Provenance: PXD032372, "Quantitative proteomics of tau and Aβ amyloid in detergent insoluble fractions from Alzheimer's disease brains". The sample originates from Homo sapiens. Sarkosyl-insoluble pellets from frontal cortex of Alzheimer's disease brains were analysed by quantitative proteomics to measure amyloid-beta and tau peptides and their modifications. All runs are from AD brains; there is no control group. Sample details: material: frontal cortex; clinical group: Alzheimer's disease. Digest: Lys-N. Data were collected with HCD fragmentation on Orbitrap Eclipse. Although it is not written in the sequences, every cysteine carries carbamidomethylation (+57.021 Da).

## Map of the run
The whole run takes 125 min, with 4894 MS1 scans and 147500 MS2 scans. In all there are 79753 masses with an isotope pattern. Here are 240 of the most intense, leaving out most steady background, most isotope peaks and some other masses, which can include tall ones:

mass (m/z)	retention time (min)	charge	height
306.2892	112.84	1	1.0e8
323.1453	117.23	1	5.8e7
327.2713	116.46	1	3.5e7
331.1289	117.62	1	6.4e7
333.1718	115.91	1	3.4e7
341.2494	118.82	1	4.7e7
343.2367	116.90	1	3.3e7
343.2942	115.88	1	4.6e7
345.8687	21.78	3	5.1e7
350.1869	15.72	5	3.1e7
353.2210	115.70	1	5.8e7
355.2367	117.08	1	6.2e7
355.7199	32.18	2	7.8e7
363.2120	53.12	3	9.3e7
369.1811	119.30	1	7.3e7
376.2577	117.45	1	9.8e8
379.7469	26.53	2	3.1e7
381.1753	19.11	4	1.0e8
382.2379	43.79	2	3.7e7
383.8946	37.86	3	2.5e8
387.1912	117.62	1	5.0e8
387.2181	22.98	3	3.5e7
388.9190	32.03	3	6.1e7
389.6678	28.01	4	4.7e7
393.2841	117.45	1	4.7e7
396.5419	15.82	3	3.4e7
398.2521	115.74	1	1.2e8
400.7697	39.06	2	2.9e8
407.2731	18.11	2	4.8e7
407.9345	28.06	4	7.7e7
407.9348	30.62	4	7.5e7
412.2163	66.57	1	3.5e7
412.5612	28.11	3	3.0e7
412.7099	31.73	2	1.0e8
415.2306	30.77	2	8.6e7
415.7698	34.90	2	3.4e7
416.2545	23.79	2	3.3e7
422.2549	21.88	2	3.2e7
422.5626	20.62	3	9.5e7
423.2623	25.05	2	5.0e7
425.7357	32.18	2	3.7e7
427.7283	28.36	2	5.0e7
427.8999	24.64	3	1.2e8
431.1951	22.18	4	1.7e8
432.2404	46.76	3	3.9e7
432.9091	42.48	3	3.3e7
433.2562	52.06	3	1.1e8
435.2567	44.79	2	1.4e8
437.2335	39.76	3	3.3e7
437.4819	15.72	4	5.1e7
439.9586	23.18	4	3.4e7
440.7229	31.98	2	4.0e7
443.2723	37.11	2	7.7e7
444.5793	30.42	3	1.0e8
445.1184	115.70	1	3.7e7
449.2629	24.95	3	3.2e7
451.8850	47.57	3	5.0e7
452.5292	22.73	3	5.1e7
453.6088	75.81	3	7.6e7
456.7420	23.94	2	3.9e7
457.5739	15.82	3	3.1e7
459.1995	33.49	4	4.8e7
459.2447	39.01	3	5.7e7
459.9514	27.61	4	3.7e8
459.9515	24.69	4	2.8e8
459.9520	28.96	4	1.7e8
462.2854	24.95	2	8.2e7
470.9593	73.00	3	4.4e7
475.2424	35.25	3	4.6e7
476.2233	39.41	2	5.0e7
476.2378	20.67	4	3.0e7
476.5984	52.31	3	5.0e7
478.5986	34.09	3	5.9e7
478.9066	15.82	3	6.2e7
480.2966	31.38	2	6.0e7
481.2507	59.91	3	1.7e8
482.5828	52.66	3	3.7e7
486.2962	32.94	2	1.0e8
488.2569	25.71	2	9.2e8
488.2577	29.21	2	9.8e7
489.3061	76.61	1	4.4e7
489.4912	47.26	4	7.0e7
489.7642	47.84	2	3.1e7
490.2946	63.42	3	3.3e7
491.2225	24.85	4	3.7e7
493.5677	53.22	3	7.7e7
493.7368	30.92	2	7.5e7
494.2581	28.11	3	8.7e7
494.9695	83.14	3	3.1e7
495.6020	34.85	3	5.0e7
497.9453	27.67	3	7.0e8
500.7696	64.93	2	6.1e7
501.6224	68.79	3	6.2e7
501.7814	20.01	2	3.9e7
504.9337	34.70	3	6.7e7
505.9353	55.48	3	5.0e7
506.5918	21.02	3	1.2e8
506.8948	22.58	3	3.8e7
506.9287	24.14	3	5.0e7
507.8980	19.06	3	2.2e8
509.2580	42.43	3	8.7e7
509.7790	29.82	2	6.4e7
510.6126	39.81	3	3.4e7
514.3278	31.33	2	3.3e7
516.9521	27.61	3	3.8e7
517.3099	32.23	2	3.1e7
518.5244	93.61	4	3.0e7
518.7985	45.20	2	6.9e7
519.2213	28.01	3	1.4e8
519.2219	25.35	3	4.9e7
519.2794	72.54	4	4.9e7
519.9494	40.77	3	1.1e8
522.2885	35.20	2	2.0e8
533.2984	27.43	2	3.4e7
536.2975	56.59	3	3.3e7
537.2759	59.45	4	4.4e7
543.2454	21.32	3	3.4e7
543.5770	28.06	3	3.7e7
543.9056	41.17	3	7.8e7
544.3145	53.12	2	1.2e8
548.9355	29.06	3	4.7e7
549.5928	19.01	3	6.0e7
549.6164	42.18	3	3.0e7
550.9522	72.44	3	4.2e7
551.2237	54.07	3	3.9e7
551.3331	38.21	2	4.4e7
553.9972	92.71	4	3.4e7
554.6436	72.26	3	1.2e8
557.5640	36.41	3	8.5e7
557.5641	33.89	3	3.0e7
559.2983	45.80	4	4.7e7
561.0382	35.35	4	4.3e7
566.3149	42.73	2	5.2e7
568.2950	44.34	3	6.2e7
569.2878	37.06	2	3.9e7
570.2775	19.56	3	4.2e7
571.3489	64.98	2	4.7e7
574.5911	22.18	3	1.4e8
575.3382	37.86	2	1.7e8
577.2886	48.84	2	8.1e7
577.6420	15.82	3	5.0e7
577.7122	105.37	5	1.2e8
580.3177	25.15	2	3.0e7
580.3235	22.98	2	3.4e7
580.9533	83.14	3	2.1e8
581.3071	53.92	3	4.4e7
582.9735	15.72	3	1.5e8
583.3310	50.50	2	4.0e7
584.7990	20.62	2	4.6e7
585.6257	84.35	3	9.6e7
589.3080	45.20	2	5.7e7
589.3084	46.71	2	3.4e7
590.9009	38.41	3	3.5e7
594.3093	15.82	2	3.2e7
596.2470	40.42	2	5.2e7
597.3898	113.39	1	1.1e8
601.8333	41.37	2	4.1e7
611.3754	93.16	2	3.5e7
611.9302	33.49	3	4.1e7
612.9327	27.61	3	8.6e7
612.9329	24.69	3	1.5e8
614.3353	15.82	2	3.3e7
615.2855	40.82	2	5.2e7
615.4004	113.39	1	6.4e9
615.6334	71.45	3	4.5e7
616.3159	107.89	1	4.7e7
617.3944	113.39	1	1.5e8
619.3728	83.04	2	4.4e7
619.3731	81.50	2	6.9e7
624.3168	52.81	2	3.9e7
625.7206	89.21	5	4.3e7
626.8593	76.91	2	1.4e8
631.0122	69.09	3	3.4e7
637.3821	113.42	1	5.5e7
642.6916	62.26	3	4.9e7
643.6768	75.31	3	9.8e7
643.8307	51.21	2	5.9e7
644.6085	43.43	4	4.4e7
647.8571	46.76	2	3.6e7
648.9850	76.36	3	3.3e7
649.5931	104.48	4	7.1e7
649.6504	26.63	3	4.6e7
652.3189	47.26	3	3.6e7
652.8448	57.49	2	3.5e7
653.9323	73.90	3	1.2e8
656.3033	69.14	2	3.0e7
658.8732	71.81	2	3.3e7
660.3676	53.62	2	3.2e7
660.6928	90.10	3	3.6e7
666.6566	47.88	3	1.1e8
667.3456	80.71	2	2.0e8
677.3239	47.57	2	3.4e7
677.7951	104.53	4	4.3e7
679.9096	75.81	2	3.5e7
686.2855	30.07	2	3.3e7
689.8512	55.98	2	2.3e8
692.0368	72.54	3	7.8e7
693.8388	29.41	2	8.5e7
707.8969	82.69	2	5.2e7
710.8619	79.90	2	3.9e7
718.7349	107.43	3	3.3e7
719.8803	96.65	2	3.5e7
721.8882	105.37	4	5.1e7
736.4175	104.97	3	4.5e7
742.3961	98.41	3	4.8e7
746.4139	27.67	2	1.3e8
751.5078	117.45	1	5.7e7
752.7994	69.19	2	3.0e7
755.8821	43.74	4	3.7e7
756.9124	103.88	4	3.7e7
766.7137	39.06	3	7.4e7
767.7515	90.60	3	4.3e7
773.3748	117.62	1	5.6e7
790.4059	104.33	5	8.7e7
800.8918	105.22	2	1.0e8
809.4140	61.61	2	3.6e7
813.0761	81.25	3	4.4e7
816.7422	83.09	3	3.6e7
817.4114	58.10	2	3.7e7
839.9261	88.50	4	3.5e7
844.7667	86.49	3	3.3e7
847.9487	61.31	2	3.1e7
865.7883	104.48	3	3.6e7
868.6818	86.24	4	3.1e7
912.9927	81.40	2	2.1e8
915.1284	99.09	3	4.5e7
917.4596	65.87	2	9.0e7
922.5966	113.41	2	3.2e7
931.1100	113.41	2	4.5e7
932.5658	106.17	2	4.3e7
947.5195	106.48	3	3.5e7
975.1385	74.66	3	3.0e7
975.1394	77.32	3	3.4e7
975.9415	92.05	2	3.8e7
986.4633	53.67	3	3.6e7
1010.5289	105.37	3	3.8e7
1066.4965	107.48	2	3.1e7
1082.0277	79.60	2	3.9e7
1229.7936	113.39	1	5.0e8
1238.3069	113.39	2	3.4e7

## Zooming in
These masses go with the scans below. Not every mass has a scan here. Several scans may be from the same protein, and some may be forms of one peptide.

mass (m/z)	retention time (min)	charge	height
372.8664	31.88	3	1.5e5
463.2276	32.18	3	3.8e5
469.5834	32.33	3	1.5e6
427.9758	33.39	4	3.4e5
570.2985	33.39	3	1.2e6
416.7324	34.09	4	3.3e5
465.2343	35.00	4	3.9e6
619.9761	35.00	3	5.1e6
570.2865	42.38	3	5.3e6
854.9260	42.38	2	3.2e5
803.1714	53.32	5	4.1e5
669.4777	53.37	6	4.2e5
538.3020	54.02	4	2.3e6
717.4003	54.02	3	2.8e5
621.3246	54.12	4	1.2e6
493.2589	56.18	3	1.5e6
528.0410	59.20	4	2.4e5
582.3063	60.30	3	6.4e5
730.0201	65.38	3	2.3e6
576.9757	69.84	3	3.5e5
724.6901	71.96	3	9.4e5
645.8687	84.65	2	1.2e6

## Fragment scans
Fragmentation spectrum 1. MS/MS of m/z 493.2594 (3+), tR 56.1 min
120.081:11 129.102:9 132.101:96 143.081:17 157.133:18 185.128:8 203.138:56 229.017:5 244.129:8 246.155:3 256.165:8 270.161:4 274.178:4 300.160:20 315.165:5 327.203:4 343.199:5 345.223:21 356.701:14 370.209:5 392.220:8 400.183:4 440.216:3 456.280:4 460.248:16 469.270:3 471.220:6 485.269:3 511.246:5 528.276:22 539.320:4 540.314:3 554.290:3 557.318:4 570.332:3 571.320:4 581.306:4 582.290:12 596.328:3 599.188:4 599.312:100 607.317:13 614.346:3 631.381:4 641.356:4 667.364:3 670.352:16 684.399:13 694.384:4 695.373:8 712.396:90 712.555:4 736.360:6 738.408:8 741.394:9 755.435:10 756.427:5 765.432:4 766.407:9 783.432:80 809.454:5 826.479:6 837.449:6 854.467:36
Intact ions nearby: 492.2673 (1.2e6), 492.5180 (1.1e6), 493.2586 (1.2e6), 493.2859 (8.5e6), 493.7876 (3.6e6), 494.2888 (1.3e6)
Matched peaks: y2 246.155 | y3 345.223 | y4 460.248 | y5 607.317 | y6 736.360 | b2 244.129 | b3 343.199 | b4 456.280 | b6 614.346 | b5-H2O 539.320 | b5-H2O^2 270.161 | immonium F 120.081
First choice: KDVLTGQEFDVRA [highly likely]
Source protein: Glycerol-3-phosphate dehydrogenase, mitochondrial (GPD2, P43304)

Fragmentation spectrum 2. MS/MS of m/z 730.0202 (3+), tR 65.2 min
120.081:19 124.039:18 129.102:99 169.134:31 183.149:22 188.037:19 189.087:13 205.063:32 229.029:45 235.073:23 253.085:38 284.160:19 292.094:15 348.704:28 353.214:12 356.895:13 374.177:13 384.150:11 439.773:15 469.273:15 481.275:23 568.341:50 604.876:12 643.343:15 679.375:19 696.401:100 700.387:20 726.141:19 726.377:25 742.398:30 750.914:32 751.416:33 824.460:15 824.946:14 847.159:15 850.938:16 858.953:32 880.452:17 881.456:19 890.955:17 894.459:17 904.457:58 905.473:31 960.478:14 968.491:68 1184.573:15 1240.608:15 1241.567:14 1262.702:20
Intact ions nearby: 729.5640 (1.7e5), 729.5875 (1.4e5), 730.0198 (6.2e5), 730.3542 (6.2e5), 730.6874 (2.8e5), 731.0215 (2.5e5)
Matched peaks: y2 253.085 | b5 469.273 | b6 568.341 | b7 696.401 | b7^2 348.704 | b12 1262.702 | b13^2 700.387 | b14^2 750.914 | b16^2 904.457 | b18^2 968.491 | y2-CH4SO 189.087 | y2-H2O 235.073 | y3-H2O 292.094 | b7-NH3 679.375 | b14-NH3^2 742.398 | internal GM[Oxidation] 205.063 | internal SPV 284.160 | internal PVGV 353.214 | internal PVGVQ 481.275 | immonium F 120.081 | b14^2 isotope 751.416
First choice: KSPVGVQPILNEHTFCAGM[Oxidation]S [highly likely]
Source protein: Haptoglobin (HP, P00738)

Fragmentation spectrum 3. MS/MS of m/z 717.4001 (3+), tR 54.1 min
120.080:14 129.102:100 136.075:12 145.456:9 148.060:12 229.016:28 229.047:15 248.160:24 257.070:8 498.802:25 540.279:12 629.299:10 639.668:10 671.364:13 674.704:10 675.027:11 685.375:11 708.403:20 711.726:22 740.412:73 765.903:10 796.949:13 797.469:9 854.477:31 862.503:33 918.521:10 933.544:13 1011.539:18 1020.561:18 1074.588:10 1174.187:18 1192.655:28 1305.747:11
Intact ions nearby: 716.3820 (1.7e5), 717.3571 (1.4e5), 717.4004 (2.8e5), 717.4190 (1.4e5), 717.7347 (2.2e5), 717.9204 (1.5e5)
Matched peaks: y9^2 498.802 | y14^2 740.412 | y15^2 796.949 | y16^2 854.477 | y17^2 918.521 | y19^2 1011.539 | y19^3 674.704 | b6 671.364 | b5-H2O 540.279 | precursor-NH3^3 711.726
First choice: KGEKDIPGLTDTTVPRRLGP [highly likely]
Source protein: Small ribosomal subunit protein eS6 (RPS6, P62753)

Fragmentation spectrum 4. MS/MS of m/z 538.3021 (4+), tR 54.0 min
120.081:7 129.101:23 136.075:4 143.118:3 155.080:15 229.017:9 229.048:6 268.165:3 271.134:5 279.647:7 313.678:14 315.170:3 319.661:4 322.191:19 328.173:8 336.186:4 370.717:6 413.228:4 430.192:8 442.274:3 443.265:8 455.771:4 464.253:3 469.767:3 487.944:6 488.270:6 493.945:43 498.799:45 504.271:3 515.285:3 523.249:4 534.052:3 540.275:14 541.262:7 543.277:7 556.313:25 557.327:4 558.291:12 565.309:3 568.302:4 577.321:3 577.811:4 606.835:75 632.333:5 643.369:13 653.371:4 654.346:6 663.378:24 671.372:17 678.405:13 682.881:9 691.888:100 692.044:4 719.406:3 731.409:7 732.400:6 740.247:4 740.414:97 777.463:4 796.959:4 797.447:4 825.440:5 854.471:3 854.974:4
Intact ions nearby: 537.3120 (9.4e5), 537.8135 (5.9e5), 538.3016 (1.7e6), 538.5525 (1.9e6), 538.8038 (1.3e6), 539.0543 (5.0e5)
Same neutral mass as scan 3, at another charge and at about the same time. The peaks in common include that scan's b6, y9^2, y14^2, y15^2 and y16^2.
Matched peaks: y4 442.274 | y9^2 498.799 | y10^2 556.313 | y11^2 606.835 | y12^2 663.378 | y13^2 691.888 | y14^2 740.414 | y14^3 493.945 | y15^2 796.959 | y16^2 854.471 | b3 315.170 | b4 443.265 | b5 558.291 | b5^2 279.647 | b6 671.372 | b6^2 336.186 | b8 825.440 | b8^2 413.228 | b9^2 469.767 | b11^2 577.811 | b16^2 854.974 | y2-H2O 155.080 | y3-H2O 268.165 | y6-NH3 678.405 | y7-NH3 777.463 | y13-H2O^2 682.881 | y14-H2O^2 731.409 | b5-H2O 540.275 | b5-NH3 541.262 | b5-NH3^2 271.134 | b6-H2O 653.371 | b6-NH3 654.346 | a8 797.447 | precursor-NH3^4 534.052 | internal GEKD 430.192
First choice: KGEKDIPGLTDTTVPRRLGP [almost certain]
Source protein: Small ribosomal subunit protein eS6 (RPS6, P62753)

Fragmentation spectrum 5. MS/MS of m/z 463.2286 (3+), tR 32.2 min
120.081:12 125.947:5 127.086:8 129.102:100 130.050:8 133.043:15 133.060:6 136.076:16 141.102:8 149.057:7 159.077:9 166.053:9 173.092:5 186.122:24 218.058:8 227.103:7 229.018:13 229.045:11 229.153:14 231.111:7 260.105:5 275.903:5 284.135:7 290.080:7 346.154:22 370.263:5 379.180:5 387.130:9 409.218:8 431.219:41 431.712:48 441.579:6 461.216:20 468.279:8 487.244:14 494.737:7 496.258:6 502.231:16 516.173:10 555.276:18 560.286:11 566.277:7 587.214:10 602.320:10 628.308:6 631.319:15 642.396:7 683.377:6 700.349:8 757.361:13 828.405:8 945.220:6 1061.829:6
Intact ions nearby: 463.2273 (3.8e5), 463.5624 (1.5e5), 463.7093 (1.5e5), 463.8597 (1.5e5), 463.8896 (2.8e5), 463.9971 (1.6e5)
Matched peaks: y4 461.216 | y4^2 231.111 | y5 560.286 | y6 631.319 | b4 468.279 | b5 628.308 | b6 757.361 | b6^2 379.180 | b7 828.405 | immonium C(cam) 133.043
First choice: KLPECEAVCGKP [highly likely]
Source protein: Haptoglobin (HP, P00738) (or a close relative)

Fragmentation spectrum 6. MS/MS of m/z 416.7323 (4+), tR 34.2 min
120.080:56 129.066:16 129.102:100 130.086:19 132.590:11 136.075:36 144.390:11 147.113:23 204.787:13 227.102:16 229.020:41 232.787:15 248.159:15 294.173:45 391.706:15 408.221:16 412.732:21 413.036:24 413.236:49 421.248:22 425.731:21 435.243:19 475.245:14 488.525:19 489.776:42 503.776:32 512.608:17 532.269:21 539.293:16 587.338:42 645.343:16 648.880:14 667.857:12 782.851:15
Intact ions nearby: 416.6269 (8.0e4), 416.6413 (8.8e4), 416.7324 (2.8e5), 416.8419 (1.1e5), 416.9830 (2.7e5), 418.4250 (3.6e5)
Matched peaks: y1 147.113 | y2 248.159 | y5 587.338 | y5^2 294.173 | y14^3 512.608 | b8^2 435.243 | b9^2 503.776 | b10^2 539.293 | y1-H2O 129.102 | y1-NH3 130.086 | y12-H2O^2 645.343
First choice: KIDRLDGAHAPELTK [highly likely]
Source protein: Glutaredoxin-3 (GLRX3, O76003)

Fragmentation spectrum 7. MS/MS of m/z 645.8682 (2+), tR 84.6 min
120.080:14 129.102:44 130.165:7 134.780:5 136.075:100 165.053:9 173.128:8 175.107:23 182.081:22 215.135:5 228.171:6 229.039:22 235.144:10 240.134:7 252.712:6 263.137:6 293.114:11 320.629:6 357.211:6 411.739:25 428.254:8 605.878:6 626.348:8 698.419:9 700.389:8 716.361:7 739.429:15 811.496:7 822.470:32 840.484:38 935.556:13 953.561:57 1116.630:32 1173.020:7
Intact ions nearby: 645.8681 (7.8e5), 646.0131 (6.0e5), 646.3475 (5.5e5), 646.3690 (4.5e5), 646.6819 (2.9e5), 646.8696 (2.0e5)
Matched peaks: y2 175.107 | b3 357.211 | b4 428.254 | b6 626.348 | b7 739.429 | b8 840.484 | b9 953.561 | b10 1116.630 | b8-H2O 822.470 | b8-H2O^2 411.739 | b9-H2O 935.556 | internal YV-CO 235.144 | internal YV 263.137 | immonium Y 136.075
First choice: KDIAPTLTLYVG [almost certain]
Source protein: Haptoglobin (HP, P00738) (or a close relative)

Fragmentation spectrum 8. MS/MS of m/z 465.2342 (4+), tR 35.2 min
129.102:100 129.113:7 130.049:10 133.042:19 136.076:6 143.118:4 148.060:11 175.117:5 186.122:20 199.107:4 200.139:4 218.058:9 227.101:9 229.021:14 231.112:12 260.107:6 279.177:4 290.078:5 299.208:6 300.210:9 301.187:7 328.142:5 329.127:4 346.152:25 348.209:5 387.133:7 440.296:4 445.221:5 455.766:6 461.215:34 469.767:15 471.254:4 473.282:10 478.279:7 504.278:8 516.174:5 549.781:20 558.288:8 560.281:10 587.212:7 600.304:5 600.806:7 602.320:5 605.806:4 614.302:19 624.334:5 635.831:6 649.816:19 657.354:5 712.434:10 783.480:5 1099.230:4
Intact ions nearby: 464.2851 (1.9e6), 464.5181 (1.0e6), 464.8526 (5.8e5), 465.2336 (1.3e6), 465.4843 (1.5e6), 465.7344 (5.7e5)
Compared with scan 5, this peptide measures about 470.24 Da heavier. Shared peaks include scan 5's y4, y4^2 and y5. Shifted by that mass, divided by the ion's charge: that scan's b6^2 to 614.302 (b11^2 here).
Matched peaks: y3 301.187 | y4 461.215 | y4^2 231.112 | y5 560.281 | b2 200.139 | b3 299.208 | b5 471.254 | b7 712.434 | b9^2 469.767 | b10^2 549.781 | b11^2 614.302 | b12^2 649.816 | b7-NH3^2 348.209 | internal CGK 346.152 | internal PEC 387.133 | internal VCGK 445.221 | internal PECE 516.174 | internal PECEA 587.212 | immonium C(cam) 133.042
First choice: KAVGDKLPECEAVCGKP [almost certain]
Source protein: Haptoglobin (HP, P00738) (or a close relative)

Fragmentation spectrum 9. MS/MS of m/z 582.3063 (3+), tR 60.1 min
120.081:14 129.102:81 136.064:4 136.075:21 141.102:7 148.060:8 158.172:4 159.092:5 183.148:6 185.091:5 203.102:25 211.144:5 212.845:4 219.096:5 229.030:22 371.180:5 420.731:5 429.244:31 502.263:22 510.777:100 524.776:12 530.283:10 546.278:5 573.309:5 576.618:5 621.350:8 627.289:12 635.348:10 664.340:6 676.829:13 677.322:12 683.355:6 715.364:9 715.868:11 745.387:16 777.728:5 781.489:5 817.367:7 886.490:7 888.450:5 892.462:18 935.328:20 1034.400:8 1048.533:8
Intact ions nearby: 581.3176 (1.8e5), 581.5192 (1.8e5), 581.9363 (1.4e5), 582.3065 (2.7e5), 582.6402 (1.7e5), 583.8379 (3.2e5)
Matched peaks: y2 203.102 | y12^2 715.868 | b9^2 530.283 | b11^2 635.348 | b12^2 715.364 | y2-H2O 185.091 | b2-NH3 211.144
First choice: KVSVNERVM[Oxidation]PICLPS [highly likely]
Source protein: Haptoglobin (HP, P00738)

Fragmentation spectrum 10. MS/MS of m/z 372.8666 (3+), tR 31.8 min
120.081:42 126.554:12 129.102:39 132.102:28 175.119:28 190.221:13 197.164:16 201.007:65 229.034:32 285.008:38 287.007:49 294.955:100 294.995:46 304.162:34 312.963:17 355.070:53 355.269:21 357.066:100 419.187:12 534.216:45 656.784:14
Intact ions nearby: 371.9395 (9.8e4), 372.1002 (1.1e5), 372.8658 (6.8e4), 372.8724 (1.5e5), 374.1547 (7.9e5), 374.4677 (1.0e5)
Matched peaks: y1 175.119 | y2 304.162 | y3 419.187 | y4 534.216 | b3 355.269
First choice: KLIEVDDER [almost certain]
Source protein: Small ribosomal subunit protein eS6 (RPS6, P62753)

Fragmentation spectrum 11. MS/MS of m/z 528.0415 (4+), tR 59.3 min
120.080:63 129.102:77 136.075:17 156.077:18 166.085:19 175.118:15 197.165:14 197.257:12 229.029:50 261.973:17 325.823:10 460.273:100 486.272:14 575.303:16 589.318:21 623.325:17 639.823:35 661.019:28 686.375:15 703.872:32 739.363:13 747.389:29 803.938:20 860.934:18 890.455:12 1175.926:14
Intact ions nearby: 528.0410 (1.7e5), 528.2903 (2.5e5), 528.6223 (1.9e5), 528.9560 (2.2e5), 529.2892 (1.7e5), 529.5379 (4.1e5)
Matched peaks: y1 175.118 | y7^2 460.273 | y9^2 575.303 | y10^2 639.823 | y11^2 703.872 | y12^2 747.389 | y15^3 623.325 | y16^3 661.019 | b4-NH3 486.272 | immonium F 120.080 | immonium Y 136.075
First choice: KLFNLSKEDDVRQYVVR [almost certain]
Source protein: Small ribosomal subunit protein eS6 (RPS6, P62753)

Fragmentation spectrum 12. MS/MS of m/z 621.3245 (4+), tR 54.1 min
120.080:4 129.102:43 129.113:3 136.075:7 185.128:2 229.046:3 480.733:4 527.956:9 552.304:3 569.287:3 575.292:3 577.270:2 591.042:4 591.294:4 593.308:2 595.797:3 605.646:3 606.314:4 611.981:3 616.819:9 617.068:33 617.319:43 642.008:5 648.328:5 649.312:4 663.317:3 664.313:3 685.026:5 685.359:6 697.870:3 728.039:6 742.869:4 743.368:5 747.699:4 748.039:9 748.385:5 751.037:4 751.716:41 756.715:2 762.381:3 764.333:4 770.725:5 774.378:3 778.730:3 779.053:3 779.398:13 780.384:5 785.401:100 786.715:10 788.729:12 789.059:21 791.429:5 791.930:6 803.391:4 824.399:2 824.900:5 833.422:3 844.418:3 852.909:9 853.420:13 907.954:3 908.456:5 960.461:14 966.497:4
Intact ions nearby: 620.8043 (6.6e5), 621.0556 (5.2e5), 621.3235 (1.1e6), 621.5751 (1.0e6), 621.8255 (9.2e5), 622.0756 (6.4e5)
Matched peaks: y6 649.312 | y7 764.333 | y9 960.461 | y9^2 480.733 | y14^2 791.429 | y14^3 527.956 | y17^3 642.008 | y18^3 685.026 | y19^3 728.039 | y20^3 751.716 | y21^3 785.401 | b11-NH3^2 648.328 | precursor-H2O^4 616.819 | precursor-NH3^4 617.068 | immonium R 129.113 | precursor-NH3^4 isotope 617.319 | y18^3 isotope 685.359 | y14^2 isotope 791.930
First choice: KTAEENLDRRVPIPVDRSCGGL [highly likely]
Source protein: Glycerol-3-phosphate dehydrogenase, mitochondrial (GPD2, P43304)

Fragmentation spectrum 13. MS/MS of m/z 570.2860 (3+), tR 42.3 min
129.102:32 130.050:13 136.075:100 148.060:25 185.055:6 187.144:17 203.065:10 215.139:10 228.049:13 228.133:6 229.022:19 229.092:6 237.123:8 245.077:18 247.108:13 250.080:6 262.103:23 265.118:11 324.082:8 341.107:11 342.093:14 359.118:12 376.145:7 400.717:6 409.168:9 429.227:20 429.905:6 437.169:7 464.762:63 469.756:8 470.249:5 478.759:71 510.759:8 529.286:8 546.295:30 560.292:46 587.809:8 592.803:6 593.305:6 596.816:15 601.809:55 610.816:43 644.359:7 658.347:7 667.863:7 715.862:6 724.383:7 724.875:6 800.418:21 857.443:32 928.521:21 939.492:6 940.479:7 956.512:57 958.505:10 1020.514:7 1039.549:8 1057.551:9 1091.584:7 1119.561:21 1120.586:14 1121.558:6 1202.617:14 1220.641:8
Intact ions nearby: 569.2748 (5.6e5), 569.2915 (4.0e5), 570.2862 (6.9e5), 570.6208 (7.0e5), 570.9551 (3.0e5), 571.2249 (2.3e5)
Matched peaks: y1 148.060 | y2 262.103 | y3 376.145 | b7 800.418 | b7^2 400.717 | b8 857.443 | b8^2 429.227 | b9 956.512 | b9^2 478.759 | b10 1119.561 | b10^2 560.292 | b11 1220.641 | b11^2 610.816 | b13^2 724.383 | y1-H2O 130.050 | y2-NH3 245.077 | y3-NH3 359.118 | b9-NH3 939.492 | b9-H2O^2 469.756 | b9-NH3^2 470.249 | b11-H2O 1202.617 | b11-H2O^2 601.809 | b12-H2O^2 658.347 | b13-NH3^2 715.862 | a9 928.521 | a10 1091.584 | internal TL-CO 187.144 | internal TL 215.139 | internal LN 228.133 | internal NN 229.092 | internal YT-CO 237.123 | internal YT-H2O 247.108 | internal YT 265.118 | immonium Y 136.075
First choice: KLRTEGDGVYTLNNE [almost certain]
Source protein: Haptoglobin (HP, P00738)

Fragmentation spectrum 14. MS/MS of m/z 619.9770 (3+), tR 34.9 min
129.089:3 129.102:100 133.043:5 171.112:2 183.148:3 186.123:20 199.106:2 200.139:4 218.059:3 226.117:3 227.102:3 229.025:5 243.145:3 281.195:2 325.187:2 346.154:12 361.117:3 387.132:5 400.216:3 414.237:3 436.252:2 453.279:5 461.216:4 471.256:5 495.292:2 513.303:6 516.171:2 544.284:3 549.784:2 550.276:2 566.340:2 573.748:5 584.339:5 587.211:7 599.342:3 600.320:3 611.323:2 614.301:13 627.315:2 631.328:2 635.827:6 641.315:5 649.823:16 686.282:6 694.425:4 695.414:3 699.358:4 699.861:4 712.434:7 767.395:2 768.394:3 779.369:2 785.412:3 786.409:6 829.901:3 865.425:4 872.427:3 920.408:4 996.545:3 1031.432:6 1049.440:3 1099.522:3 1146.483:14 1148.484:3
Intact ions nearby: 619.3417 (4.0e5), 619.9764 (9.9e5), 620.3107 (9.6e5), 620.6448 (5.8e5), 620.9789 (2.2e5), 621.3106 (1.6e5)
Same neutral mass as scan 8, at another charge and at about the same time. The peaks in common include that scan's b2, b5, b7, b10^2, b11^2, b12^2 and y4.
Matched peaks: y4 461.216 | y6 631.328 | y8 920.408 | y9 1049.440 | y10 1146.483 | y10^2 573.748 | y15^2 829.901 | y16^2 865.425 | b2 200.139 | b5 471.256 | b6 599.342 | b7 712.434 | b10^2 549.784 | b11^2 614.301 | b12^2 649.823 | b13^2 699.358 | b14^2 779.369 | y9-H2O 1031.432 | b3-H2O 281.195 | b7-H2O 694.425 | b7-NH3 695.414 | b12-NH3^2 641.315 | internal CGK 346.154 | internal CEA 361.117 | internal PEC 387.132 | internal VGDK 400.216 | internal GDKL 414.237 | internal PECE 516.171 | internal PECEA 587.211 | internal PECEAV 686.282 | immonium C(cam) 133.043 | b13^2 isotope 699.861
First choice: KAVGDKLPECEAVCGKP [almost certain]
Source protein: Haptoglobin (HP, P00738) (or a close relative)

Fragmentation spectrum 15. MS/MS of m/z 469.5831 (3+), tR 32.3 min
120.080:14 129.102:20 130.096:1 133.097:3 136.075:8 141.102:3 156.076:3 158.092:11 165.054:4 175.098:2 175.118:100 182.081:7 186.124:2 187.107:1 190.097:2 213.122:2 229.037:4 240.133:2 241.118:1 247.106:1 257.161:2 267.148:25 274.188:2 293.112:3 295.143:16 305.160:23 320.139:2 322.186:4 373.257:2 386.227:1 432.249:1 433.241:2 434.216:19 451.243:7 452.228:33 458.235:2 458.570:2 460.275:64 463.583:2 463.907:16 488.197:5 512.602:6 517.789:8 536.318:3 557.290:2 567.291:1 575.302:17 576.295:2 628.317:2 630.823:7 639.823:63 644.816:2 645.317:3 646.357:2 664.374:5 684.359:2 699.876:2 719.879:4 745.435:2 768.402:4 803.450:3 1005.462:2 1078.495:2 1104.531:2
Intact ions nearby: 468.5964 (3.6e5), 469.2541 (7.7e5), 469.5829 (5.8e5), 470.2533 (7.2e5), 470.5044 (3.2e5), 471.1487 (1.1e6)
Compared with scan 11, the neutral mass is about 702.41 Da lighter. The peaks in common include scan 11's y1, y7^2, y9^2 and y10^2.
Matched peaks: y1 175.118 | y2 274.188 | y3 373.257 | y4 536.318 | y5 664.374 | y7^2 460.275 | y8^2 517.789 | y9^2 575.302 | y10^2 639.823 | b4 488.197 | y1-NH3 158.092 | y2-NH3 257.161 | y6-NH3 803.450 | y10-H2O^2 630.823 | b2-H2O 240.133 | b2-NH3 241.118 | precursor-H2O^3 463.583 | precursor-NH3^3 463.907 | immonium Y 136.075
First choice: KEDDVRQYVVR [almost certain]
Source protein: Small ribosomal subunit protein eS6 (RPS6, P62753)

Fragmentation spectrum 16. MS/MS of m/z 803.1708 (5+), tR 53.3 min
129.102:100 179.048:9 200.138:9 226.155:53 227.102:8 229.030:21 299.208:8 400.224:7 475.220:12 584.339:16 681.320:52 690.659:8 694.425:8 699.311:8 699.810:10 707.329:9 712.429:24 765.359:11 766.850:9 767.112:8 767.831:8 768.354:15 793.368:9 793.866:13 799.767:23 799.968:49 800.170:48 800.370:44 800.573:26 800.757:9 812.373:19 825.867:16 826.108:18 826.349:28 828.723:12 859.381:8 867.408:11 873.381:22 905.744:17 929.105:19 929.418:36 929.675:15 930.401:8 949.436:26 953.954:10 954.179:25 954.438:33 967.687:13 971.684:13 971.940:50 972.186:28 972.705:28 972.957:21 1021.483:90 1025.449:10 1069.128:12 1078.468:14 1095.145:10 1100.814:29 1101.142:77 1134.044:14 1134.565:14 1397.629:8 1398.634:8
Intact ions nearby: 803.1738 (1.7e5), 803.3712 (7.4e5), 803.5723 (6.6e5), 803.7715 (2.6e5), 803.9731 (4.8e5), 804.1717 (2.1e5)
Matched peaks: y1 179.048 | y6 812.373 | y7 949.436 | y7^2 475.220 | y8 1078.468 | y11 1397.629 | y11^2 699.311 | y16^2 972.957 | y17^2 1021.483 | y17^3 681.320 | y19^2 1134.044 | y21^3 828.723 | y24^3 929.105 | y26^3 1025.449 | y28^3 1100.814 | b2 200.138 | b3 299.208 | b7 712.429 | b13^2 707.329 | b15^2 793.368 | b16^2 873.381 | b21^3 765.359 | b7-H2O 694.425 | precursor-NH3^5 799.767 | y11^2 isotope 699.810 | b15^2 isotope 793.866 | precursor-NH3^5 isotope 799.968 | precursor-NH3^5 2nd isotope 800.170 | precursor-NH3^5 3rd isotope 800.370 | y28^3 isotope 1101.142 | y11 isotope 1398.634
First choice: KAVGDKLPECEADDGCPKPPEIAHGYVEHSVRYQC [almost certain]
Source protein: Haptoglobin (HP, P00738)

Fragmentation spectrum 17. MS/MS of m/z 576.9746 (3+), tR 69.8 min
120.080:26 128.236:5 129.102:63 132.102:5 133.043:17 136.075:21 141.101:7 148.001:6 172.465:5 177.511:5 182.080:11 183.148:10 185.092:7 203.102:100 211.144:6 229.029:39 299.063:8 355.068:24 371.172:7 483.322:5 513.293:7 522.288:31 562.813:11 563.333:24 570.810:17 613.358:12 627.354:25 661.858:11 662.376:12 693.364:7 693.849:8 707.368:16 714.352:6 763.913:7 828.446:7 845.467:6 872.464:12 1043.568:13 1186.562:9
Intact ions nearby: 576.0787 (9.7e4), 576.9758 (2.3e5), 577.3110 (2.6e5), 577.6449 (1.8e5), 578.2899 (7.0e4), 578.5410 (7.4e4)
Compared with scan 9, the neutral mass is about 16.00 Da lighter. Recurring here: scan 9's y2. Shifted by that mass, divided by the ion's charge: scan 9's b9^2 to 522.288, b11^2 to 627.354, b12^2 to 707.368.
Matched peaks: y2 203.102 | b9 1043.568 | b9^2 522.288 | b10^2 570.810 | b11^2 627.354 | b12^2 707.368 | b13^2 763.913 | y2-H2O 185.092 | b2-NH3 211.144 | internal PIC 371.172 | immonium C(cam) 133.043
First choice: KVSVNERVMPICLPS [highly likely]
Source protein: Haptoglobin (HP, P00738)

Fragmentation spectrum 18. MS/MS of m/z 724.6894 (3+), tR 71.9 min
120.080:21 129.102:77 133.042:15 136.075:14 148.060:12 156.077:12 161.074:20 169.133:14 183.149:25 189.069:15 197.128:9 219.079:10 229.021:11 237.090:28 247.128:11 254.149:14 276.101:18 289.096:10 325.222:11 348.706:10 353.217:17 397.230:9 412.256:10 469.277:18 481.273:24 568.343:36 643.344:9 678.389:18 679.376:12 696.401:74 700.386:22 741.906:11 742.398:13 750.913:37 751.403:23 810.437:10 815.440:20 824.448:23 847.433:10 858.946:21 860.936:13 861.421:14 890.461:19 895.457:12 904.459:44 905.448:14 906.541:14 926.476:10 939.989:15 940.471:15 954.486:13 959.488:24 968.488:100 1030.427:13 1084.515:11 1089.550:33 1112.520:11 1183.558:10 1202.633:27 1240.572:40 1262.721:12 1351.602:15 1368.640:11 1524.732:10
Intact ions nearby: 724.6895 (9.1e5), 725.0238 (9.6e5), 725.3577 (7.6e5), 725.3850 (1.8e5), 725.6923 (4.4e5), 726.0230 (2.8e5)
Against scan 2, the neutral mass is about 15.99 Da lighter. Shared peaks include scan 2's b6, b7, b7^2, b12, b13^2, b14^2, b16^2 and b18^2. Moved by the same mass: scan 2's y2 to 237.090.
Matched peaks: y2 237.090 | b4 412.256 | b5 469.277 | b6 568.343 | b7 696.401 | b7^2 348.706 | b8^2 397.230 | b9 906.541 | b12 1262.721 | b13^2 700.386 | b14^2 750.913 | b15^2 824.448 | b16^2 904.459 | b17^2 939.989 | b18^2 968.488 | y2-H2O 219.079 | y3-H2O 276.101 | b7-H2O 678.389 | b7-NH3 679.376 | b14-H2O^2 741.906 | b14-NH3^2 742.398 | b15-H2O^2 815.440 | b16-H2O^2 895.457 | b18-H2O^2 959.488 | internal GM-CO 161.074 | internal PV-CO 169.133 | internal GM 189.069 | internal PV 197.128 | internal PVG 254.149 | internal CAG 289.096 | internal PVGV 353.217 | internal PVGVQ 481.273 | immonium F 120.080 | immonium C(cam) 133.042
First choice: KSPVGVQPILNEHTFCAGMS [almost certain]
Source protein: Haptoglobin (HP, P00738)

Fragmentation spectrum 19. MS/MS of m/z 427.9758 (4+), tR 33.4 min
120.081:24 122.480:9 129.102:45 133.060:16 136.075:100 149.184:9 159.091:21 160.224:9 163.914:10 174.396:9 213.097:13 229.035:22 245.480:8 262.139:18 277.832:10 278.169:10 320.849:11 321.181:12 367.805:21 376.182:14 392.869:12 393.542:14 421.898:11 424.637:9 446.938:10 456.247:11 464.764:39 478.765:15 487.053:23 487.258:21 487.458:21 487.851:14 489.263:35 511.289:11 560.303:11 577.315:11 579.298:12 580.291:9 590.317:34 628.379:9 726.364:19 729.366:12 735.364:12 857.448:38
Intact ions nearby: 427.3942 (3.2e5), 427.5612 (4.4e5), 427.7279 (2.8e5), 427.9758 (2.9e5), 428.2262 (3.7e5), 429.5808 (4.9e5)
Matched peaks: y2 262.139 | y3 376.182 | y4 489.263 | y5 590.317 | b5 628.379 | b8 857.448 | b9^2 478.765 | b10^2 560.303 | y1-H2O 129.102 | y6-H2O 735.364 | immonium Y 136.075
First choice: KLRTEGDGVYTLNDK [almost certain]
Source protein: Haptoglobin (HP, P00738)

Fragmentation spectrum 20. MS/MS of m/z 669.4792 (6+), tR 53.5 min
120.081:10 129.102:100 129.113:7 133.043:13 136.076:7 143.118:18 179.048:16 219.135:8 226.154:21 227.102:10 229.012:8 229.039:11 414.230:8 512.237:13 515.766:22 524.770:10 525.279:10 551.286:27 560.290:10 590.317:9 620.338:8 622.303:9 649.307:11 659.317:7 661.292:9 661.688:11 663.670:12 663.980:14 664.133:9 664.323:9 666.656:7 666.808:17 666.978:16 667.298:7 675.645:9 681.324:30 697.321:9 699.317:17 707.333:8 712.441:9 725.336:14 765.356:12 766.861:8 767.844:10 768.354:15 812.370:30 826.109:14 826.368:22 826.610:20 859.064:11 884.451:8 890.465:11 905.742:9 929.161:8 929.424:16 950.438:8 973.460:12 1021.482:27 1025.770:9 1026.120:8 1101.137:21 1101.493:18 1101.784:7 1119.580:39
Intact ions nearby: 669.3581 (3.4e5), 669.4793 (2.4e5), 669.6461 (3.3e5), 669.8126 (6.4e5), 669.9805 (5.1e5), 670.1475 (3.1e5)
The same neutral mass as scan 16, in a different charge state and at about the same time. Shared peaks include scan 16's b7, b13^2, b21^3, y1, y6, y11^2, y17^2 and y17^3.
Matched peaks: y1 179.048 | y5 725.336 | y6 812.370 | y11^2 699.317 | y12^2 767.844 | y12^3 512.237 | y17^2 1021.482 | y17^3 681.324 | b7 712.441 | b13^2 707.333 | b21^3 765.356 | immonium R 129.113 | immonium C(cam) 133.043 | immonium Y 136.076
First choice: KAVGDKLPECEADDGCPKPPEIAHGYVEHSVRYQC [highly likely]
Source protein: Haptoglobin (HP, P00738)

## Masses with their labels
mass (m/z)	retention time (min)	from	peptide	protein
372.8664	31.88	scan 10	KLIEVDDER	RPS6
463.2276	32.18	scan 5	KLPECEAVCGKP	HP (or a close relative)
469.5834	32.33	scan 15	KEDDVRQYVVR	RPS6
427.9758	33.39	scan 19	KLRTEGDGVYTLNDK	HP
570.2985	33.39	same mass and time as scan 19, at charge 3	KLRTEGDGVYTLNDK	HP
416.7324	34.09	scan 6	KIDRLDGAHAPELTK	GLRX3
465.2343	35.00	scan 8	KAVGDKLPECEAVCGKP	HP (or a close relative)
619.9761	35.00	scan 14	KAVGDKLPECEAVCGKP	HP (or a close relative)
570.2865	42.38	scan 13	KLRTEGDGVYTLNNE	HP
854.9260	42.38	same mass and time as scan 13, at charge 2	KLRTEGDGVYTLNNE	HP
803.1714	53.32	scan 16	KAVGDKLPECEADDGCPKPPEIAHGYVEHSVRYQC	HP
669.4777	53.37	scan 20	KAVGDKLPECEADDGCPKPPEIAHGYVEHSVRYQC	HP
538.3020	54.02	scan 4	KGEKDIPGLTDTTVPRRLGP	RPS6
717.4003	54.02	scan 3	KGEKDIPGLTDTTVPRRLGP	RPS6
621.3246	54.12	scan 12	KTAEENLDRRVPIPVDRSCGGL	GPD2
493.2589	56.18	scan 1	KDVLTGQEFDVRA	GPD2
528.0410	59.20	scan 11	KLFNLSKEDDVRQYVVR	RPS6
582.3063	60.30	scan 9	KVSVNERVM[Oxidation]PICLPS	HP
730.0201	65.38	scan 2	KSPVGVQPILNEHTFCAGM[Oxidation]S	HP
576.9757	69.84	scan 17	KVSVNERVMPICLPS	HP
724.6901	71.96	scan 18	KSPVGVQPILNEHTFCAGMS	HP
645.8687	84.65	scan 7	KDIAPTLTLYVG	HP (or a close relative)

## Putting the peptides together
- Scans 1 and 12: 2 peptides of Glycerol-3-phosphate dehydrogenase, mitochondrial (GPD2, P43304). These scans cover residues 271-283 and 706-727 of its 727 residues.
- Scans 2, 5, 7, 8, 9, 13, 14, 16, 17, 18, 19 and 20: 8 peptides of Haptoglobin (HP, P00738). These scans cover residues 57-71, 77-111, 116-130, 136-152, 215-226, 255-269 and 325-344 of its 406 residues. 3 of the peptides could also come from a close relative.
- Scans 3, 4, 10, 11 and 15: 4 peptides of Small ribosomal subunit protein eS6 (RPS6, P62753). These scans cover residues 14-22, 116-135 and 143-159 of its 249 residues.